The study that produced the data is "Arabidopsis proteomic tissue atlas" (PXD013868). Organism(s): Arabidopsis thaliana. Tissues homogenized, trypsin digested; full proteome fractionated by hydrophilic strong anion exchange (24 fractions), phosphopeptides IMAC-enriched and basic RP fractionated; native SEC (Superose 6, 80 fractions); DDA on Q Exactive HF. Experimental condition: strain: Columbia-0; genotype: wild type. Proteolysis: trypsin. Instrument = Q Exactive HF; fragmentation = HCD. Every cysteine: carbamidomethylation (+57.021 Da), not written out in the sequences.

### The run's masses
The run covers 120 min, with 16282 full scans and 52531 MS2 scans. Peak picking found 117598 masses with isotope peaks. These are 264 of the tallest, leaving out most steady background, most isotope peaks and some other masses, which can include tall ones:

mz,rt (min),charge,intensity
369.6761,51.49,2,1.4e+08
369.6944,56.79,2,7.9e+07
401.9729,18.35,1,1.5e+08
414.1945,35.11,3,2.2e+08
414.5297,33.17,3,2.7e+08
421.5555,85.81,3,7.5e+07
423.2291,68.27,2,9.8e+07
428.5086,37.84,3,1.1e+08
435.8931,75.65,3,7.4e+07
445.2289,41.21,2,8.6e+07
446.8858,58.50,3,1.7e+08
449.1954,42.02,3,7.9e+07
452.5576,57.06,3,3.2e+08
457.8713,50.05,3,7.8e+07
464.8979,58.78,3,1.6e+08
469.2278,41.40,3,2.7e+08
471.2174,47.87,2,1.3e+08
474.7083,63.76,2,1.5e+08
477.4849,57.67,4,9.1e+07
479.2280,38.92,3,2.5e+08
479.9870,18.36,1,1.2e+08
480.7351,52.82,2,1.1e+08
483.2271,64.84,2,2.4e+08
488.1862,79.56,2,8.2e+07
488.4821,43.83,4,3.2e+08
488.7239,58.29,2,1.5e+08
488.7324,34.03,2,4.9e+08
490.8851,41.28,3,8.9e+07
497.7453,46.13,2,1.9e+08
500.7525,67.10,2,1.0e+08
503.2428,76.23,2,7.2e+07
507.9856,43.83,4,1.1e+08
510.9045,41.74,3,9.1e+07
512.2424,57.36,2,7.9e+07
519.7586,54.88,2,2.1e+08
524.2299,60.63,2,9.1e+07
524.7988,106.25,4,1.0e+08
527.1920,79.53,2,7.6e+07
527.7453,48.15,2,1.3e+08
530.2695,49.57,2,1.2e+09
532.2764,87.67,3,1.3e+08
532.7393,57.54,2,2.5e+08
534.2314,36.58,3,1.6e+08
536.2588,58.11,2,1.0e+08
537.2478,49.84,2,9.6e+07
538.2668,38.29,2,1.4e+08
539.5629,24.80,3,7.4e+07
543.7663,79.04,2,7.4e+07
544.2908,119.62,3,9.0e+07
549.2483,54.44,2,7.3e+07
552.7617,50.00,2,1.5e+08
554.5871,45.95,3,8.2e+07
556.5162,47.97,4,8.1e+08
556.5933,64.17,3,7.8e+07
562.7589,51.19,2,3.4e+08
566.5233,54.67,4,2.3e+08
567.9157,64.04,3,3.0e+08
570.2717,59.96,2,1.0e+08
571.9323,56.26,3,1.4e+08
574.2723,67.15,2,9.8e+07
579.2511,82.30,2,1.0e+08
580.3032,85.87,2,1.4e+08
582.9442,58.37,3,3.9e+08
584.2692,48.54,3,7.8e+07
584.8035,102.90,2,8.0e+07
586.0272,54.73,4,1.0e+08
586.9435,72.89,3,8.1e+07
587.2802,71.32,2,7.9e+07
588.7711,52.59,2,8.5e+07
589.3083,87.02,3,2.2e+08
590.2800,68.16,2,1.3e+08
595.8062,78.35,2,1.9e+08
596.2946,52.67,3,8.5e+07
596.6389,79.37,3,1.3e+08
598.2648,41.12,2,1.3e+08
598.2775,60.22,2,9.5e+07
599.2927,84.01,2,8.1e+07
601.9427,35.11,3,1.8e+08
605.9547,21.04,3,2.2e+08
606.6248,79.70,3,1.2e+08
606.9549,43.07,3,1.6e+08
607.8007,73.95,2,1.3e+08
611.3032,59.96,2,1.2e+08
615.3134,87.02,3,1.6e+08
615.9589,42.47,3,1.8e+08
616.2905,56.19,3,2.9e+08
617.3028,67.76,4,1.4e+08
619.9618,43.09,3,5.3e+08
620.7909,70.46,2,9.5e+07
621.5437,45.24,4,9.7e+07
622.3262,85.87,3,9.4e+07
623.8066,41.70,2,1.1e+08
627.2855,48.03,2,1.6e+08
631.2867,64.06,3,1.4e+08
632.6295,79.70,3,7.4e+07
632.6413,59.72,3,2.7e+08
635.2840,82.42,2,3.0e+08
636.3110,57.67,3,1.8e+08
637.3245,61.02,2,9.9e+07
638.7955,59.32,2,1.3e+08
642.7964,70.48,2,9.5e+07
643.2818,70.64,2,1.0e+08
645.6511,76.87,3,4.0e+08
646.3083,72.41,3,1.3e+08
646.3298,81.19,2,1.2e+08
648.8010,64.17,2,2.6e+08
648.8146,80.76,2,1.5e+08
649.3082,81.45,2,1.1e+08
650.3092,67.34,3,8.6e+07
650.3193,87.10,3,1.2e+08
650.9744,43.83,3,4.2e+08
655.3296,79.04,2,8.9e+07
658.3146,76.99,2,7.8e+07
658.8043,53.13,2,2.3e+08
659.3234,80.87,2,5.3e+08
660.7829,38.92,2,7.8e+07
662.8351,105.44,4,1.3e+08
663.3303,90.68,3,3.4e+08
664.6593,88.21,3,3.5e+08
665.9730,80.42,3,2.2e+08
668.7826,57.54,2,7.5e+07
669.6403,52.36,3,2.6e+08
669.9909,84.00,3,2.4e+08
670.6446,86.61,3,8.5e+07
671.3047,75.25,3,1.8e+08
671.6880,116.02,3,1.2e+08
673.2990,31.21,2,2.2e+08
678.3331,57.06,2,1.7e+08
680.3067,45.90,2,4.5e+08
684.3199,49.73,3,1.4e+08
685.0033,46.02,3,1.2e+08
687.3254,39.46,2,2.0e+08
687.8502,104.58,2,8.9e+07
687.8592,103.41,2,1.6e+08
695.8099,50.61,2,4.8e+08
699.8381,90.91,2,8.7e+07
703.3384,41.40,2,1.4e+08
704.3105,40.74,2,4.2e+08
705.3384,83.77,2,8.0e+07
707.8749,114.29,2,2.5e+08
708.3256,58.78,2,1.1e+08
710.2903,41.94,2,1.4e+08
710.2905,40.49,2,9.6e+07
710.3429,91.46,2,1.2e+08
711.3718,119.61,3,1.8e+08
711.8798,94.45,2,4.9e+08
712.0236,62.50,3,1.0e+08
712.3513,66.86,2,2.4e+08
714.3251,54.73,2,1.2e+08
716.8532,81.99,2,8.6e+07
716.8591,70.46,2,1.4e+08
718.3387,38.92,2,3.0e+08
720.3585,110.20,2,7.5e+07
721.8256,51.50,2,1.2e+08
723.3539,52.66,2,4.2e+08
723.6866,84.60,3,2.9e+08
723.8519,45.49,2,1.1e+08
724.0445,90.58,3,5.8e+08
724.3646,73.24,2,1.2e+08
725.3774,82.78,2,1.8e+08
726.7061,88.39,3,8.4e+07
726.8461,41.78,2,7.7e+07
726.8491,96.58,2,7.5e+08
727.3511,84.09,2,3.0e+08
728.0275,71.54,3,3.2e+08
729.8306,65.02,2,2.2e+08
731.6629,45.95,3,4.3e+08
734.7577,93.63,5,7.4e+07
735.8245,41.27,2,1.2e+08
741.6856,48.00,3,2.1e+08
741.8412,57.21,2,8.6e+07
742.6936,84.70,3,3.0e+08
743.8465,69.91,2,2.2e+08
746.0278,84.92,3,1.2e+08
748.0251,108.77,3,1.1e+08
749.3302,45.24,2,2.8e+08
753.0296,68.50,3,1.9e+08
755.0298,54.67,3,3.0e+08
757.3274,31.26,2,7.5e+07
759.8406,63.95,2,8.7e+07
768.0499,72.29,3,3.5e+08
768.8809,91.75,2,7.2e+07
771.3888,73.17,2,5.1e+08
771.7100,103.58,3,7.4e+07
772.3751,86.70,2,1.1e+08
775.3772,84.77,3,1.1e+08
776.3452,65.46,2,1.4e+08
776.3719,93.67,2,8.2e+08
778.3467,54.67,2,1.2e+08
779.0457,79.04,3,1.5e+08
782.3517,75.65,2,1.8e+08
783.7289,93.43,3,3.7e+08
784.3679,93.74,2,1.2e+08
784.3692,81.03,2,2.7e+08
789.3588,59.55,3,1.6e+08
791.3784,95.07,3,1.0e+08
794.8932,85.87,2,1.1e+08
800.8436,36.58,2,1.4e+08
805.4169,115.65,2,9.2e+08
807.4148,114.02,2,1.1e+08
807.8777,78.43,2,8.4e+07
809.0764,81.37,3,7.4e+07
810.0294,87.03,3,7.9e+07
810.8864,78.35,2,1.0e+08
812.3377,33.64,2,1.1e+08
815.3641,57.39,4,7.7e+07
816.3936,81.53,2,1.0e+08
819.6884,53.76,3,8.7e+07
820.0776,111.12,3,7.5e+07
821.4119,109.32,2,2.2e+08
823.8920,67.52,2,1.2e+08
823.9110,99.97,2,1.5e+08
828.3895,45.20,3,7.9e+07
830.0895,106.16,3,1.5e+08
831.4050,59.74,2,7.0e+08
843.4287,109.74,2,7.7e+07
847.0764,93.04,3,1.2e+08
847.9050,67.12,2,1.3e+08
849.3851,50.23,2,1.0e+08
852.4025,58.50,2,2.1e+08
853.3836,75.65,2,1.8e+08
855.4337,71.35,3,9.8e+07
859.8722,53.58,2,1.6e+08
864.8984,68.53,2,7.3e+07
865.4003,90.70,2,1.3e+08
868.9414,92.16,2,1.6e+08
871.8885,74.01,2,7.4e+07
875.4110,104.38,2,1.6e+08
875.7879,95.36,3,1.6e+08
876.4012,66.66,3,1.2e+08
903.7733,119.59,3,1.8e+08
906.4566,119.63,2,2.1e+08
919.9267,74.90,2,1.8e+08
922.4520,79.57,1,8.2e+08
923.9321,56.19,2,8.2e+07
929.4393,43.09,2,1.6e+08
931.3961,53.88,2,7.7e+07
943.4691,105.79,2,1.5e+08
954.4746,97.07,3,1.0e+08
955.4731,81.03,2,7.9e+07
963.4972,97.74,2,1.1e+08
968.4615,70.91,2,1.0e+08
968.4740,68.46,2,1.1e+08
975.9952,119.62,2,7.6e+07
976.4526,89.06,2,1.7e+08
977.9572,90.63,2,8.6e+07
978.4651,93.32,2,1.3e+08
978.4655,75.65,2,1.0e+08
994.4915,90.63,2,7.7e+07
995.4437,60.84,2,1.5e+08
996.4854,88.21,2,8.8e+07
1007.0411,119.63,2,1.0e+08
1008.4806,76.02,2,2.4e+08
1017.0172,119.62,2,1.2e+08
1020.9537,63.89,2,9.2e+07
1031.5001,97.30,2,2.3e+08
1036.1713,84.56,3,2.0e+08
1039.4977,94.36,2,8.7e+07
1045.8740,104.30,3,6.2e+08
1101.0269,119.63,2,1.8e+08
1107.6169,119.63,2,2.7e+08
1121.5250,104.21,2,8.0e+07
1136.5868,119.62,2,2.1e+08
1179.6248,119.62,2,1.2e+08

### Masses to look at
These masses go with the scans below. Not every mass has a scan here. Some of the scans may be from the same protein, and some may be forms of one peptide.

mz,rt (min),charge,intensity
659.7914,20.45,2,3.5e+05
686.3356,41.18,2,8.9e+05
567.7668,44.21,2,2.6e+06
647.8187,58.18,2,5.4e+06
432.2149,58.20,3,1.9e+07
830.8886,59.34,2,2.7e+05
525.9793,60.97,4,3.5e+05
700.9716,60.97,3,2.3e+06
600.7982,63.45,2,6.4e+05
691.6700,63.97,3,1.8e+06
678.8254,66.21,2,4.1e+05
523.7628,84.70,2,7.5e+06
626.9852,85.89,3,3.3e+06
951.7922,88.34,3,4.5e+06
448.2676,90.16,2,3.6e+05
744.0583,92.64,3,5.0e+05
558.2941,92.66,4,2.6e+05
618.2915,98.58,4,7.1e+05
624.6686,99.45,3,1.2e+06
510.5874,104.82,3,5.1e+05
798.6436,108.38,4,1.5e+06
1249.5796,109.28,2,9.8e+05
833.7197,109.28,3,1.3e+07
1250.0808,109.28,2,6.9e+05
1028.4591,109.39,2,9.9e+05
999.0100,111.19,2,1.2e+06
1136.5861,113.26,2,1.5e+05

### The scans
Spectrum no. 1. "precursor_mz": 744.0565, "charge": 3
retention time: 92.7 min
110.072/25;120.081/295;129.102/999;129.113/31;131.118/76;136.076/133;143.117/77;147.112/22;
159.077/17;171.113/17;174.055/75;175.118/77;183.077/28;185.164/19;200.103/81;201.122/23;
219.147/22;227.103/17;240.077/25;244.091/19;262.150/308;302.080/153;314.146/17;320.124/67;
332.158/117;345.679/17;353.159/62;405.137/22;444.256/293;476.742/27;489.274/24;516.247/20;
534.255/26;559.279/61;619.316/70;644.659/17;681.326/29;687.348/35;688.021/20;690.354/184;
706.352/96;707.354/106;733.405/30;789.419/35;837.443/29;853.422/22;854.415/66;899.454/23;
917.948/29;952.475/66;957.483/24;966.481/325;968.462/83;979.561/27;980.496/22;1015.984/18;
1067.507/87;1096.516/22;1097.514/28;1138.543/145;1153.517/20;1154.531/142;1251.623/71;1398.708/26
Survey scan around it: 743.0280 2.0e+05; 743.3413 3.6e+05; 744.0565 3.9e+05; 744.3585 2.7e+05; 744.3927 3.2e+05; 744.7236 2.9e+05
Assignments: 175.118: y1 +R, 262.150: y2 +S, 619.316: y5 +NKD, 690.354: y6 +A, 345.679: y6++, 789.419: y7 +V, 952.475: y8 +Y, 476.742: y8++, 1067.507: y9 +D, 534.255: y9++, 1138.543: y10 +A, 1251.623: y11 +L, 1398.708: y12 +F, 917.948: y16++, 966.481: y17++ +P, 687.348: y18+++ +K, 171.113: b2 +GI, 957.483: y17-H2O++, 143.117: a2, 314.146: internal PSF-H2O, 332.158: internal PSF, 681.326: internal PSFTTF, 120.081: imm. F, 129.113: imm. R, 136.076: imm. Y
Potential peptides: {"GIKPSFTTFLADYVANKDSR": "99%"}

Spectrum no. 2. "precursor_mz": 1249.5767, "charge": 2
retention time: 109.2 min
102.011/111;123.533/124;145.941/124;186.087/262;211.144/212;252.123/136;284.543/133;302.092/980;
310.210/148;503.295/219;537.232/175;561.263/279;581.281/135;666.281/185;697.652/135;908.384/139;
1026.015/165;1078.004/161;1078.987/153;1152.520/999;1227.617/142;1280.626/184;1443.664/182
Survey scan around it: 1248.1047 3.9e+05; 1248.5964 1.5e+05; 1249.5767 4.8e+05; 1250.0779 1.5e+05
Assignments: 537.232: y4, 666.281: y5 +E, 1152.520: y9, 1280.626: y10 +K, 1443.664: y11 +Y, 186.087: b2 +GQ, 561.263: b5 +FDL
Potential peptides: {"GQFDLFQSMYKPFLEECETK picked at isotope +1": "90%"}

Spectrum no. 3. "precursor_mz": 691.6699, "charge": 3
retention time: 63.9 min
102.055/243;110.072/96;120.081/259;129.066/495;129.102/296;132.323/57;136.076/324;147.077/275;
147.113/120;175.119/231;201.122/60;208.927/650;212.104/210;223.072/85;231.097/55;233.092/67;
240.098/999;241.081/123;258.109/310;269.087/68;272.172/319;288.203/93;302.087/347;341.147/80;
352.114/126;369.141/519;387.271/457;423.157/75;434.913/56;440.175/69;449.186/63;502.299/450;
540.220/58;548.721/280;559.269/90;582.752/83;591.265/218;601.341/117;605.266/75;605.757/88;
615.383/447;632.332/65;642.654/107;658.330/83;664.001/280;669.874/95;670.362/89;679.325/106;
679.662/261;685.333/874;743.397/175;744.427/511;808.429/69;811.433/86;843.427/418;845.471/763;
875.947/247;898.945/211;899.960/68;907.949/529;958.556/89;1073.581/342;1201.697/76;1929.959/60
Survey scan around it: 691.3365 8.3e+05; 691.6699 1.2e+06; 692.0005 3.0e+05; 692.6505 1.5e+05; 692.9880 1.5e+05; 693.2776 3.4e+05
Assignments: 175.119: y1 +R, 288.203: y2 +L, 387.271: y3 +V, 502.299: y4 +D, 615.383: y5 +L, 744.427: y6 +E, 845.471: y7 +T, 958.556: y8 +I, 1073.581: y9 +D, 1201.697: y10 +K, 601.341: y10++, 669.874: y11++ +H, 743.397: y12++ +M(ox), 843.427: y14++ +AE, 907.949: y15++ +E, 258.109: b2 +EQ, 811.433: y14-CH4SO++, 875.947: y15-CH4SO++, 898.945: y15-H2O++, 240.098: b2-H2O, 241.081: b2-NH3, 369.141: b3-H2O, 440.175: b4-H2O, 548.721: b9-H2O++, 605.266: b10-H2O++, 605.757: b10-NH3++, 102.055: a1, 685.333: prec-H2O+++, 231.097: internal TE, 110.072: imm. H
Potential peptides: {"EQEAEM(ox)HKDITELDVLR picked at isotope +1": "99%"}

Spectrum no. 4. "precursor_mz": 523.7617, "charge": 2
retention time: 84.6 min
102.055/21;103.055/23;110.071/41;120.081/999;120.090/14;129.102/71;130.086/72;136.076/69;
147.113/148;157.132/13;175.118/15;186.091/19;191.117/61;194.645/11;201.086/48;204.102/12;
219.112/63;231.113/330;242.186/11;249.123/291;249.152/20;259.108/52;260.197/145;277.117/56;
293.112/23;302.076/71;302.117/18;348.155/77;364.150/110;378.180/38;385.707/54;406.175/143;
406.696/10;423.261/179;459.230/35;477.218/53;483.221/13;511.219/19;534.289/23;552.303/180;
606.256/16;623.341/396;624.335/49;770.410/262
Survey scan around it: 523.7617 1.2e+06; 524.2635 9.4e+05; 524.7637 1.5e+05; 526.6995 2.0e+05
Assignments: 147.113: y1 +K, 260.197: y2 +L, 423.261: y3 +Y, 552.303: y4 +E, 623.341: y5 +A, 770.410: y6 +F, 385.707: y6++, 277.117: b2 +EF, 129.102: y1-H2O, 130.086: y1-NH3, 242.186: y2-H2O, 534.289: y4-H2O, 259.108: b2-H2O, 406.175: b3-H2O, 477.218: b4-H2O, 606.256: b5-H2O, 102.055: a1, 249.123: a2, 191.117: internal FA-CO, 201.086: internal AE, 219.112: internal FA, 293.112: internal EY, 348.155: internal FAE, 364.150: internal AEY, 511.219: internal FAEY, 120.081: imm. F, 136.076: imm. Y
Potential peptides: {"EFFAEYLK": "99%"}

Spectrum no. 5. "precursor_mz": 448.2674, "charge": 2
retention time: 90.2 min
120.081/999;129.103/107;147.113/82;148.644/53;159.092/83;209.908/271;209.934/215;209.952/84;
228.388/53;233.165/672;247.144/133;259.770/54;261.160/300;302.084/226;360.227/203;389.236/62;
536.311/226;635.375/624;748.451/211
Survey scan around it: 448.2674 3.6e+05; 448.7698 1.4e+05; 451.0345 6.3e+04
Assignments: 147.113: y1 +K, 389.236: y3 +LE, 536.311: y4 +F, 635.375: y5 +V, 748.451: y6 +L, 261.160: b2 +FL, 360.227: b3 +V, 129.103: y1-H2O, 233.165: a2, 247.144: internal VF, 120.081: imm. F
Potential peptides: {"FLVFLEK": "90%", "FIVFLEK": "10%"}
The I/L forms fit the peaks equally well.

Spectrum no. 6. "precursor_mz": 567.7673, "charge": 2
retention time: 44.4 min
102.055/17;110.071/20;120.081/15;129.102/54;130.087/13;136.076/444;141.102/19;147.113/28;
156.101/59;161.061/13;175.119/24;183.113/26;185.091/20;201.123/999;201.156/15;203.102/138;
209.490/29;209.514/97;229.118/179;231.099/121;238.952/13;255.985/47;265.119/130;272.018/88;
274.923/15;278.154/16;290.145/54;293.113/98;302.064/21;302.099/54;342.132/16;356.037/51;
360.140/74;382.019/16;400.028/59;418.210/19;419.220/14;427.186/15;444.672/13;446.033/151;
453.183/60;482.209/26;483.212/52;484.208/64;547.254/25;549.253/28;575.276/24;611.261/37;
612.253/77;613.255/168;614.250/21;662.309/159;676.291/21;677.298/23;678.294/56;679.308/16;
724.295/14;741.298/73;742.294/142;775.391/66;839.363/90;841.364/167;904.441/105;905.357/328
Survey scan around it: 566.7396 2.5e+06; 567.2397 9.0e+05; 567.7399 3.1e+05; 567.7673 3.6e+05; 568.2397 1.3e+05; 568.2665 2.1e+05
Assignments: 175.119: y1 +R, 290.145: y2 +D, 575.276: y5 +GID, 662.309: y6 +S, 775.391: y7 +L, 904.441: y8 +E, 231.099: b2 +TE, 360.140: b3 +E, 342.132: b3-H2O, 203.102: a2, 102.055: imm. E
Potential peptides: {"TEELSGIDDR": "99%"}

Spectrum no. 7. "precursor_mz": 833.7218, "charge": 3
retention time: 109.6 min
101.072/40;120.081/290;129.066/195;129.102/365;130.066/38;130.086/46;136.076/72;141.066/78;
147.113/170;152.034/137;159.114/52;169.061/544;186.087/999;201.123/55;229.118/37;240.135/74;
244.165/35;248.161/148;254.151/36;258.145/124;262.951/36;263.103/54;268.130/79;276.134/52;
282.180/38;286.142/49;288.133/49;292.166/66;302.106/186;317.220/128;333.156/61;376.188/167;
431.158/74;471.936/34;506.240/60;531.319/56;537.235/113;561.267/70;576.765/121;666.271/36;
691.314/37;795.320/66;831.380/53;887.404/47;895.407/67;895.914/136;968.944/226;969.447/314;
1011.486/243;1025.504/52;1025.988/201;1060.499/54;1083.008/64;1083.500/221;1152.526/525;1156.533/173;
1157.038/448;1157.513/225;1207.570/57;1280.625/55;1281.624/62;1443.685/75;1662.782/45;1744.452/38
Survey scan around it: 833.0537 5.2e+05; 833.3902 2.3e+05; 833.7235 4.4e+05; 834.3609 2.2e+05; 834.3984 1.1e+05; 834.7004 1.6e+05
Assignments: 147.113: y1 +K, 248.161: y2 +T, 537.235: y4 +CE, 666.271: y5 +E, 795.320: y6 +E, 1152.526: y9 +PFL, 576.765: y9++, 1280.625: y10 +K, 1443.685: y11 +Y, 831.380: y13++ +SM, 895.407: y14++ +Q, 968.944: y15++ +F, 1083.008: y17++ +DL, 1156.533: y18++ +F, 186.087: b2 +GQ, 333.156: b3 +F, 561.267: b5 +DL, 129.102: y1-H2O, 130.086: y1-NH3, 169.061: b2-NH3, 431.158: b4-NH3, 691.314: b6-NH3, 201.123: internal DL-CO, 229.118: internal DL, 263.103: internal FD, 276.134: internal QF, 292.166: internal YK, 376.188: internal FDL, 101.072: imm. Q, 120.081: imm. F, 136.076: imm. Y, 895.914: y14++ M+1, 969.447: y15++ M+1, 1157.038: y18++ M+1, 1281.624: y10 M+1
Potential peptides: {"GQFDLFQSMYKPFLEECETK picked at isotope +2": "99%"}

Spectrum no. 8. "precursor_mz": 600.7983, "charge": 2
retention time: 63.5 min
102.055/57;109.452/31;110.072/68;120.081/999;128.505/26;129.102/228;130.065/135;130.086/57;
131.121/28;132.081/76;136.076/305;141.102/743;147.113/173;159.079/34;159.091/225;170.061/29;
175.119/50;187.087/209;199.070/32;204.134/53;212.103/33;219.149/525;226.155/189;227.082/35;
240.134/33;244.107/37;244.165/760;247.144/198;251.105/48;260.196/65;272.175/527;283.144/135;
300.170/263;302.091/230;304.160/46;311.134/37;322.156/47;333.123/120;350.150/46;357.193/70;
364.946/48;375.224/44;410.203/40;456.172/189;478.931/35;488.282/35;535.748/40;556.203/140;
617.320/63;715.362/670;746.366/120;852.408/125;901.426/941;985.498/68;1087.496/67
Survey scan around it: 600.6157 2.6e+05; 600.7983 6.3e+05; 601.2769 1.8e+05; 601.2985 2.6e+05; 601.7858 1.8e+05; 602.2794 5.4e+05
Assignments: 147.113: y1 +K, 260.196: y2 +L, 375.224: y3 +D, 715.362: y6 +PNE, 901.426: y8 +GE, 1087.496: y9 +W, 300.170: b2 +LW, 357.193: b3 +G, 129.102: y1-H2O, 130.086: y1-NH3, 535.748: y9-NH3++, 272.175: a2, 456.172: internal PNED, 102.055: imm. E, 159.091: imm. W
Potential peptides: {"LWGEPNEDLK": "99%"}

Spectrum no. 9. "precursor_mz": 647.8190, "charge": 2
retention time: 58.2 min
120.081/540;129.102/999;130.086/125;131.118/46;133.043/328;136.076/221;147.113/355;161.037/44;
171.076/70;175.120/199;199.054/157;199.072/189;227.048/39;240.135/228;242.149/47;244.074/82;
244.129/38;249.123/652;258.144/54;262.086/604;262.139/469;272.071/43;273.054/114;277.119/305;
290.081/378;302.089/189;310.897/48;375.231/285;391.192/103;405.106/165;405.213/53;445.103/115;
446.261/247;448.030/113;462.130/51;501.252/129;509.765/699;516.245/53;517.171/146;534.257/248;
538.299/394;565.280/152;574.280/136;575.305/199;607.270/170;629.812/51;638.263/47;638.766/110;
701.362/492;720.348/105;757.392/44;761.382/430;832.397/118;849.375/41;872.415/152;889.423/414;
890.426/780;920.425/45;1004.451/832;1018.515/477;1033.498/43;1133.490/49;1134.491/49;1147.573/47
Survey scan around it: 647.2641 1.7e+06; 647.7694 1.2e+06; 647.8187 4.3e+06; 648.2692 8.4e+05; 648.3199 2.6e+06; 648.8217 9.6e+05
Assignments: 147.113: y1 +K, 262.139: y2 +D, 375.231: y3 +L, 446.261: y4 +A, 575.305: y5 +E, 761.382: y6 +W, 890.426: y7 +E, 1018.515: y8 +K, 509.765: y8++, 1147.573: y9 +E, 574.280: y9++, 277.119: b2 +FE, 405.213: b3 +K, 534.257: b4 +E, 720.348: b5 +W, 849.375: b6 +E, 920.425: b7 +A, 1033.498: b8 +L, 129.102: y1-H2O, 130.086: y1-NH3, 244.129: y2-H2O, 872.415: y7-H2O, 501.252: y8-NH3++, 565.280: y9-H2O++, 516.245: b4-H2O, 249.123: a2, 240.135: internal EK-H2O, 258.144: internal EK, 120.081: imm. F
Potential peptides: {"FEKEWEALDK": "99%"}
Probably co-isolated: CEDGMYYISR (2+, m/z 647.26): 175.120: y1, 290.081: b2, 405.106: b3, 462.130: b4, 538.299: y4, 701.362: y5, 889.423: y7, 1004.451: y8, 1133.490: y9

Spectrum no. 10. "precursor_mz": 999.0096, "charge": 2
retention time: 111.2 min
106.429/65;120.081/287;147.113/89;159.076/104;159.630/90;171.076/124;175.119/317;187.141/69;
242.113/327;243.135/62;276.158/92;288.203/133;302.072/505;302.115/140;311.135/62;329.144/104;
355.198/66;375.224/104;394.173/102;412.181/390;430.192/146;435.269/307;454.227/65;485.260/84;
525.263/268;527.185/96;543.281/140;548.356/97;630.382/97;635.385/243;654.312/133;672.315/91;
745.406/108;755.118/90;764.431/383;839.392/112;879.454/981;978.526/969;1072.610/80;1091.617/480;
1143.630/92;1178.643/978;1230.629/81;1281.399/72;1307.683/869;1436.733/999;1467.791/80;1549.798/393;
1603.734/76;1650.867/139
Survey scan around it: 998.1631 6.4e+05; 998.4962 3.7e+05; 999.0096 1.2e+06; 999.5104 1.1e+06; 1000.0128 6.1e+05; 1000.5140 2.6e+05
Assignments: 175.119: y1 +R, 288.203: y2 +L, 435.269: y3 +F, 548.356: y4 +L, 635.385: y5 +S, 764.431: y6 +E, 879.454: y7 +D, 978.526: y8 +V, 1091.617: y9 +L, 1178.643: y10 +S, 1307.683: y11 +E, 1436.733: y12 +E, 1549.798: y13 +L, 1650.867: y14 +T, 159.076: b2 +AS, 242.113: b3-H2O, 329.144: b4-H2O, 430.192: b5-H2O, 543.281: b6-H2O, 672.315: b7-H2O, 243.135: internal LE, 120.081: imm. F
Potential peptides: {"ASTSTLEESLVDESLFLR": "99%"}

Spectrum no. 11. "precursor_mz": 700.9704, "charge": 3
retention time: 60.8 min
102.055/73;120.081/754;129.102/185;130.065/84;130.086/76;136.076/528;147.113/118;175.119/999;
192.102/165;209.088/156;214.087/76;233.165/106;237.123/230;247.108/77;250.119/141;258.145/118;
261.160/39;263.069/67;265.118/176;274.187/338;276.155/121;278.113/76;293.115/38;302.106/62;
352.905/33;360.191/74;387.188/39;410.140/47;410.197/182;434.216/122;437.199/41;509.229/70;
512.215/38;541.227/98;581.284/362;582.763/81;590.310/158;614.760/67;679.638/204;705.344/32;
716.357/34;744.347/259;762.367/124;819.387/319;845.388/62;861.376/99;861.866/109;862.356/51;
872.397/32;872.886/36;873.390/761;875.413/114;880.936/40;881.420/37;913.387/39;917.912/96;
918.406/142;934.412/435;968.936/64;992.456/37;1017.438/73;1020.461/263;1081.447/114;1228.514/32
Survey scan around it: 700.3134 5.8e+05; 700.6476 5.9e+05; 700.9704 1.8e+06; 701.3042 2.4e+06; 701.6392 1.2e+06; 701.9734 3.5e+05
Assignments: 147.113: y1 +K, 276.155: y2 +E, 590.310: y5 +GKE, 705.344: y6 +D, 762.367: y7 +G, 819.387: y8 +G, 410.197: y8++, 934.412: y9 +D, 1081.447: y10 +M(ox), 541.227: y10++, 1228.514: y11 +F, 614.760: y11++, 434.216: b3 +RNY, 581.284: b4 +F, 744.347: b5 +Y, 873.390: b6 +E, 437.199: b6++, 1020.461: b7 +F, 913.387: b15++, 129.102: y1-H2O, 130.086: y1-NH3, 258.145: y2-H2O, 387.188: y3-H2O, 509.229: y10-CH4SO++, 582.763: y11-CH4SO++, 716.357: a5, 679.638: prec-CH4SO+++, 250.119: internal NY-CO, 263.069: internal M(ox)D, 265.118: internal YE-CO, 278.113: internal NY, 293.115: internal YE, 410.140: internal FM(ox)D, 102.055: imm. E, 120.081: imm. F, 136.076: imm. Y
Potential peptides: {"RNYFYEFM(ox)DGGDGKEEK": "99%"}

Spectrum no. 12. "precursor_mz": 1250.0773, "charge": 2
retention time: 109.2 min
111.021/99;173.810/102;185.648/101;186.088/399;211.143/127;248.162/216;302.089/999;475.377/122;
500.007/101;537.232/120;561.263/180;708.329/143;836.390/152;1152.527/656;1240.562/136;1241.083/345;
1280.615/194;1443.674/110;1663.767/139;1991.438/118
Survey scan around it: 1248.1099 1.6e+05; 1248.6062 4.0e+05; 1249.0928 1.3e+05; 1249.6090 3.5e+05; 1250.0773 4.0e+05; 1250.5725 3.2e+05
Assignments: 248.162: y2 +TK, 537.232: y4 +CE, 1152.527: y9, 1280.615: y10 +K, 1443.674: y11 +Y, 186.088: b2 +GQ, 561.263: b5 +FDL, 708.329: b6 +F, 836.390: b7 +Q, 1240.562: prec-NH3++
Potential peptides: {"GQFDLFQSMYKPFLEECETK picked at isotope +2": "90%"}

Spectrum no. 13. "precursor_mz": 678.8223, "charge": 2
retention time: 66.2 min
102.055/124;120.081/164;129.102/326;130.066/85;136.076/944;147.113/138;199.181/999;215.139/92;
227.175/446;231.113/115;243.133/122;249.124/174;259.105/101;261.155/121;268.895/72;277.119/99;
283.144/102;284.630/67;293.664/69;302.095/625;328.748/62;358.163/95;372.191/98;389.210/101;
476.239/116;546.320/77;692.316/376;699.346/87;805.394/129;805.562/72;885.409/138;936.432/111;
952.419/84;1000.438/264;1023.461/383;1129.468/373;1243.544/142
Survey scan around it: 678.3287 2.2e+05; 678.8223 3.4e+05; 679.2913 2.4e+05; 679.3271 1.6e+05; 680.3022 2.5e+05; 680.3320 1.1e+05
Assignments: 147.113: y1 +K, 476.239: y4 +AEE, 692.316: y6 +TD, 805.394: y7 +I, 936.432: y8 +M, 1023.461: y9 +S, 1243.544: y11 +GY, 129.102: y1-H2O, 102.055: imm. E, 136.076: imm. Y
Potential peptides: {"IGYSMITDAEEK": "99%"}

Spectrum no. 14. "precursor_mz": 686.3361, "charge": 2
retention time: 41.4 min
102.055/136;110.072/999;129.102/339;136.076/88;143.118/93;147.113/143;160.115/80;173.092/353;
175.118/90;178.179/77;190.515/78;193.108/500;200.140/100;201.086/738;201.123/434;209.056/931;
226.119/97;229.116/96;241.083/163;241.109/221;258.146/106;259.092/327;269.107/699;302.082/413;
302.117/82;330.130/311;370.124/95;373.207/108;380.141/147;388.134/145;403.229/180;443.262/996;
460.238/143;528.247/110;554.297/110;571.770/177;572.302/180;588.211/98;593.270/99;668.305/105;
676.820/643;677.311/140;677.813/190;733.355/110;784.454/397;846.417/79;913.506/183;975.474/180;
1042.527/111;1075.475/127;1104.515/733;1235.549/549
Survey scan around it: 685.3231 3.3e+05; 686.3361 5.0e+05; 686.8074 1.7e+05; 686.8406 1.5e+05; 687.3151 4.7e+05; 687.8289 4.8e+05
Assignments: 147.113: y1 +K, 443.262: y4 +PQA, 572.302: y5 +E, 784.454: y7 +VI, 913.506: y8 +E, 1042.527: y9 +E, 201.086: b2 +AE, 330.130: b3 +E, 588.211: b5 +EE, 129.102: y1-H2O, 200.140: y2-H2O, 201.123: y2-NH3, 554.297: y5-H2O, 173.092: a2, 677.813: prec-NH3++, 370.124: internal EEE-H2O, 388.134: internal EEE, 102.055: imm. E
Potential peptides: {"AEEEEVIEPQAK": "99%"}

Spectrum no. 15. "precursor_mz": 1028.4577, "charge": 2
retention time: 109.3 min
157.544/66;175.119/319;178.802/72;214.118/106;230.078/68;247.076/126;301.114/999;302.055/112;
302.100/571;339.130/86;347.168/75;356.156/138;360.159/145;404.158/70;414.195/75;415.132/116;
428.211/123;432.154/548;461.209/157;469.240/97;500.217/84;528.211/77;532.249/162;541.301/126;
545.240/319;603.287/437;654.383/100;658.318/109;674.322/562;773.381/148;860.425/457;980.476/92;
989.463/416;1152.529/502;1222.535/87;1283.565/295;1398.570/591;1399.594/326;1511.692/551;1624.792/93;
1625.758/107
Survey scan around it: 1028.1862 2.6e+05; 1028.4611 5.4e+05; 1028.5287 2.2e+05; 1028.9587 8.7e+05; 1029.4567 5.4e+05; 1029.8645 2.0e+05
Assignments: 175.119: y1 +R, 347.168: y3 +GD, 461.209: y4 +N, 532.249: y5 +A, 603.287: y6 +A, 674.322: y7 +A, 773.381: y8 +V, 860.425: y9 +S, 989.463: y10 +E, 1152.529: y11 +Y, 1283.565: y12 +M, 1511.692: y14 +LD, 301.114: b3 +AND, 432.154: b4 +M, 545.240: b5 +I, 658.318: b6 +L, 415.132: b4-NH3, 528.211: b5-NH3, 404.158: a4, 214.118: internal AAA, 230.078: internal ND, 247.076: internal DM, 360.159: internal DMI
Potential peptides: {"ANDMILDMYESVAAANGDR": "99%"}

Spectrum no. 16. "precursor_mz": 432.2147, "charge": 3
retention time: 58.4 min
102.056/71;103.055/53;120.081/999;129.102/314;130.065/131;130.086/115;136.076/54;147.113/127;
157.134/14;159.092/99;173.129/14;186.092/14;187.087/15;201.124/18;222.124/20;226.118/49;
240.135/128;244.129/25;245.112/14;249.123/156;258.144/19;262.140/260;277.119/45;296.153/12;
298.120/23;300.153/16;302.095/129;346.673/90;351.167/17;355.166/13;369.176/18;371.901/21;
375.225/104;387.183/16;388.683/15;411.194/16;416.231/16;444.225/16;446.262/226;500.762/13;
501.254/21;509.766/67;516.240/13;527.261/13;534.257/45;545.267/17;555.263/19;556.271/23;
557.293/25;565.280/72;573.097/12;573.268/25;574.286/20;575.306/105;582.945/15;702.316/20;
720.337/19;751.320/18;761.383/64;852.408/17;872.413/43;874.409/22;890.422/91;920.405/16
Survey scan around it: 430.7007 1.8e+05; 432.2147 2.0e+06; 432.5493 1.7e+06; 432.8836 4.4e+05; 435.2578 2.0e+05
Same neutral mass as scan 9, in a different charge state and at about the same time. Recurring here: scan 9's y2, y3, y4, y5, y6, y7, y8++ and y9++.
Assignments: 147.113: y1 +K, 262.140: y2 +D, 375.225: y3 +L, 446.262: y4 +A, 575.306: y5 +E, 761.383: y6 +W, 890.422: y7 +E, 509.766: y8++ +K, 574.286: y9++ +E, 277.119: b2 +FE, 534.257: b4 +KE, 720.337: b5 +W, 129.102: y1-H2O, 130.086: y1-NH3, 244.129: y2-H2O, 245.112: y2-NH3, 557.293: y5-H2O, 872.413: y7-H2O, 500.762: y8-H2O++, 501.254: y8-NH3++, 565.280: y9-H2O++, 249.123: a2, 240.135: internal EK-H2O, 258.144: internal EK, 300.153: internal ALD, 444.225: internal KEW, 573.268: internal EKEW, 102.056: imm. E, 120.081: imm. F, 159.092: imm. W
Potential peptides: {"FEKEWEALDK": "99%"}

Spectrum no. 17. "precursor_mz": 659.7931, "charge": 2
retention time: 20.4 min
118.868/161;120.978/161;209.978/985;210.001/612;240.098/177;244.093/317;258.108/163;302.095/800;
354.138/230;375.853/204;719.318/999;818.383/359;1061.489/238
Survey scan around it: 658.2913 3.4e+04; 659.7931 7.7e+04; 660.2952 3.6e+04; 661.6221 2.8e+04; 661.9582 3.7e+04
Assignments: 719.318: y6, 818.383: y7 +V, 1061.489: y9 +NE, 258.108: b2 +EQ, 240.098: b2-H2O, 354.138: b3-H2O, 244.093: internal NE
Potential peptides: {"EQNEVAEENEK": "90%"}

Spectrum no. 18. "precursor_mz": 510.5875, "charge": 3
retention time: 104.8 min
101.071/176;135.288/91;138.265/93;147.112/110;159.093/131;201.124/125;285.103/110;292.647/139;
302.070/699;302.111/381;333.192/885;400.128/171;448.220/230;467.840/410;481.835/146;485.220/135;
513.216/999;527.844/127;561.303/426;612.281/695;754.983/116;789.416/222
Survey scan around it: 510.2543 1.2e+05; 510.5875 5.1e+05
Assignments: 147.112: y1 +K, 333.192: y2 +W, 448.220: y3 +D, 561.303: y4 +L, 789.416: y6 +DI, 285.103: b2 +M(ox)H, 400.128: b3 +D, 513.216: b4 +L, 612.281: b5 +V, 485.220: a4, 302.111: internal DW, 101.071: imm. Q, 159.093: imm. W
Potential peptides: {"M(ox)HDLVQDILDWK picked at isotope +1": "98%"}

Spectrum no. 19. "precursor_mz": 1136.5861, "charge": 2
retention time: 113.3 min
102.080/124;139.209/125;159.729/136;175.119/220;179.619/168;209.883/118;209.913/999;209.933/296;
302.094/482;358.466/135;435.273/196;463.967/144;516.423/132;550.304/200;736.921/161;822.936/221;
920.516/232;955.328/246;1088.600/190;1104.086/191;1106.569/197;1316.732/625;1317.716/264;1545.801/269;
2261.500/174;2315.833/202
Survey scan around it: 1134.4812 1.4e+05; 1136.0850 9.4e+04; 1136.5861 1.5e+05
Assignments: -
Potential peptides: unknown

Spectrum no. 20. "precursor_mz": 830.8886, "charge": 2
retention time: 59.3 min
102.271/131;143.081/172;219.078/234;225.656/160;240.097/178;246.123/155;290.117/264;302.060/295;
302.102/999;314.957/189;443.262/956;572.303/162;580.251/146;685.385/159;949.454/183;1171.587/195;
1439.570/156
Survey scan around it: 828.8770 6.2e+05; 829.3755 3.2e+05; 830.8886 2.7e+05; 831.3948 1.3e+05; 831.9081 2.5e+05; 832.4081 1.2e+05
Assignments: 443.262: y4, 572.303: y5 +E, 685.385: y6 +I, 1171.587: y10, 219.078: b2 +SM, 290.117: b3 +A, 143.081: internal AA
Potential peptides: {"SMAAEEEEVIEPQAK": "90%"}

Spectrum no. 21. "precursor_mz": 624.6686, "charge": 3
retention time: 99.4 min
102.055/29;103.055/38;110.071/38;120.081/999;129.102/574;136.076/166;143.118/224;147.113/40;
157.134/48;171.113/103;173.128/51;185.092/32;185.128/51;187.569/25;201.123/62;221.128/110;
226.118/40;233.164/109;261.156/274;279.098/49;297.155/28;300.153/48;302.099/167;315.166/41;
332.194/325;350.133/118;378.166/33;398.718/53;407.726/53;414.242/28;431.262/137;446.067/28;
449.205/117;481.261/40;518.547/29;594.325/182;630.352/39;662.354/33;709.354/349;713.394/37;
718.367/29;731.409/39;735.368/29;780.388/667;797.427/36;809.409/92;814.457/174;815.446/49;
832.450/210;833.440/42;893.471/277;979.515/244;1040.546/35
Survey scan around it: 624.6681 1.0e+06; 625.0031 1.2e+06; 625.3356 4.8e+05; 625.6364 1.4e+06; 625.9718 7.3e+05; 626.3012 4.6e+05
Relative to scan 1, this peptide measures about 358.16 Da lighter. Shared peaks include scan 1's b2. Shifted by that mass: scan 1's y5 to 261.156 (y2 here), y6 to 332.194 (y3 here), y7 to 431.262 (y4 here), y8 to 594.325 (y5 here), y9 to 709.354 (y6 here).
Assignments: 147.113: y1 +K, 261.156: y2 +N, 332.194: y3 +A, 431.262: y4 +V, 594.325: y5 +Y, 709.354: y6 +D, 780.388: y7 +A, 893.471: y8 +L, 1040.546: y9 +F, 171.113: b2 +GI, 630.352: b6, 731.409: b7 +T, 832.450: b8 +T, 979.515: b9 +F, 129.102: y1-H2O, 315.166: y3-NH3, 713.394: b7-H2O, 814.457: b8-H2O, 407.726: b8-H2O++, 481.261: b9-H2O++, 797.427: b15-H2O++, 143.118: a2, 157.134: internal LA-CO, 185.092: internal PS, 185.128: internal LA, 279.098: internal DY, 300.153: internal LAD, 350.133: internal ADY, 378.166: internal DYV, 449.205: internal ADYV, 120.081: imm. F, 136.076: imm. Y
Potential peptides: {"GIKPSFTTFLADYVANK": "99%"}

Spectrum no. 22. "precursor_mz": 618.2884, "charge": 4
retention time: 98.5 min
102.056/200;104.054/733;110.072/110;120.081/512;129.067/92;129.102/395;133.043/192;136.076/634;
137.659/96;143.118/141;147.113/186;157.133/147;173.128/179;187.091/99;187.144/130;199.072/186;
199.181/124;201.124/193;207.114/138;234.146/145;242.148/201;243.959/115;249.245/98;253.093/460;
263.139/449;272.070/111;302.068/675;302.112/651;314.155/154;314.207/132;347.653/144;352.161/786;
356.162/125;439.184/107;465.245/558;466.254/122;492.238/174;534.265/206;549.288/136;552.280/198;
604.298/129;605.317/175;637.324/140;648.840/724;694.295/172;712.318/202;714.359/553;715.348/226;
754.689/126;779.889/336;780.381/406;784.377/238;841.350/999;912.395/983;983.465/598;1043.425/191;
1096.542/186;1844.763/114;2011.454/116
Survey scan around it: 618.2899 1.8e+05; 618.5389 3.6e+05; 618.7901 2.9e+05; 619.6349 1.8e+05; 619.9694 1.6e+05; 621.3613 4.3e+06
Assignments: 147.113: y1 +K, 234.146: y2 +S, 784.377: y6, 983.465: y8 +AQ, 492.238: y8++, 1096.542: y9 +L, 605.317: y10++ +L, 648.840: y11++ +S, 714.359: y12++ +M, 779.889: y13++ +M, 253.093: b2 +DH, 352.161: b3 +V, 465.245: b4 +L, 552.280: b5 +S, 712.318: b6 +C, 841.350: b7 +E, 912.395: b8 +A, 1043.425: b9 +M, 129.102: y1-H2O, 534.265: b5-H2O, 694.295: b6-H2O, 347.653: b6-H2O++, 173.128: internal LS-CO, 201.124: internal LS, 314.207: internal SLL, 102.056: imm. E, 104.054: imm. M, 110.072: imm. H, 120.081: imm. F, 133.043: imm. C(cam)
Potential peptides: {"DHVLSCEAMMSLLAQFHEHSK": "99%"}

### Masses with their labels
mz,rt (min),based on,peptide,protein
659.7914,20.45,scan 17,EQNEVAEENEK,CRWN3
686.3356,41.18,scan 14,AEEEEVIEPQAK,CYP20-3
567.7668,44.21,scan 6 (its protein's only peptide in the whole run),TEELSGIDDR,PRP40C (rests on one peptide)
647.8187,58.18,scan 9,FEKEWEALDK,CRWN3
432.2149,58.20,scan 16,FEKEWEALDK,CRWN3
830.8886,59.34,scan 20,SMAAEEEEVIEPQAK,CYP20-3
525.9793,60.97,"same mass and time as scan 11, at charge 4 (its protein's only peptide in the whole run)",RNYFYEFM(ox)DGGDGKEEK,At4g16563 (rests on one peptide)
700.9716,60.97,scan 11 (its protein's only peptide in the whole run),RNYFYEFM(ox)DGGDGKEEK,At4g16563 (rests on one peptide)
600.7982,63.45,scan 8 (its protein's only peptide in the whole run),LWGEPNEDLK,Trimethylguanosine synthase (DUF707) (Q56Y17) (rests on one peptide)
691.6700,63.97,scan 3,EQEAEM(ox)HKDITELDVLR picked at isotope +1,CRWN3
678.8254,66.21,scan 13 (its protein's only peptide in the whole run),IGYSMITDAEEK,OASB (rests on one peptide)
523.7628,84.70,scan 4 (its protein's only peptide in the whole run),EFFAEYLK,XPB1 (or a close relative) (rests on one peptide)
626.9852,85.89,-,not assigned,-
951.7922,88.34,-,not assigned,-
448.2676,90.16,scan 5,FLVFLEK,CRWN3 (or a close relative)
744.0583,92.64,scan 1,GIKPSFTTFLADYVANKDSR,At5g02050 (Q9LZM6)
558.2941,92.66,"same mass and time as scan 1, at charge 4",GIKPSFTTFLADYVANKDSR,At5g02050 (Q9LZM6)
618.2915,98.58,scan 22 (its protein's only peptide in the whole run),DHVLSCEAMMSLLAQFHEHSK,IMPA6 (rests on one peptide)
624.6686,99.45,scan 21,GIKPSFTTFLADYVANK,At5g02050 (Q9LZM6)
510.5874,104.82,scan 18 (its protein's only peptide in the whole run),M(ox)HDLVQDILDWK picked at isotope +1,"Phosphatidate cytidylyltransferase, mitochondrial (A0A654FIA1) (rests on one peptide)"
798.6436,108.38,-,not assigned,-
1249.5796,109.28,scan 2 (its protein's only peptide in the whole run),GQFDLFQSMYKPFLEECETK picked at isotope +1,"Phosphatidate cytidylyltransferase, mitochondrial (A0A654FIA1) (rests on one peptide)"
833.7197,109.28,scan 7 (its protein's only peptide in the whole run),GQFDLFQSMYKPFLEECETK picked at isotope +2,"Phosphatidate cytidylyltransferase, mitochondrial (A0A654FIA1) (rests on one peptide)"
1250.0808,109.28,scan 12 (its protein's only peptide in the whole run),GQFDLFQSMYKPFLEECETK picked at isotope +2,"Phosphatidate cytidylyltransferase, mitochondrial (A0A654FIA1) (rests on one peptide)"
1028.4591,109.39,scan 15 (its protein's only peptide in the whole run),ANDMILDMYESVAAANGDR,LAF3 (rests on one peptide)
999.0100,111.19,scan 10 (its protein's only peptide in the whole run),ASTSTLEESLVDESLFLR,APC5 (rests on one peptide)
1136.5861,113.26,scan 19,not assigned,-

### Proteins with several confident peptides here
- Scans 1 and 21: 2 peptides of At5g02050 (At5g02050, Q9LZM6). These scans cover residues 233-252 of its 267 residues.
- Scans 2, 7, 12 and 18: 2 peptides of Phosphatidate cytidylyltransferase, mitochondrial (At3g47630, A0A654FIA1). These scans cover residues 108-119 and 198-217 of its 332 residues.
- Scans 3, 5, 9, 16 and 17: 4 peptides of Protein CROWDED NUCLEI 3 (CRWN3, Q9CA42). These scans cover residues 532-541, 549-559, 680-696 and 713-719 of its 1085 residues. 1 of the peptides could also come from a close relative.
- Scans 14 and 20: 2 peptides of Peptidyl-prolyl cis-trans isomerase CYP20-3, chloroplastic (CYP20-3, P34791). These scans cover residues 78-92 of its 260 residues.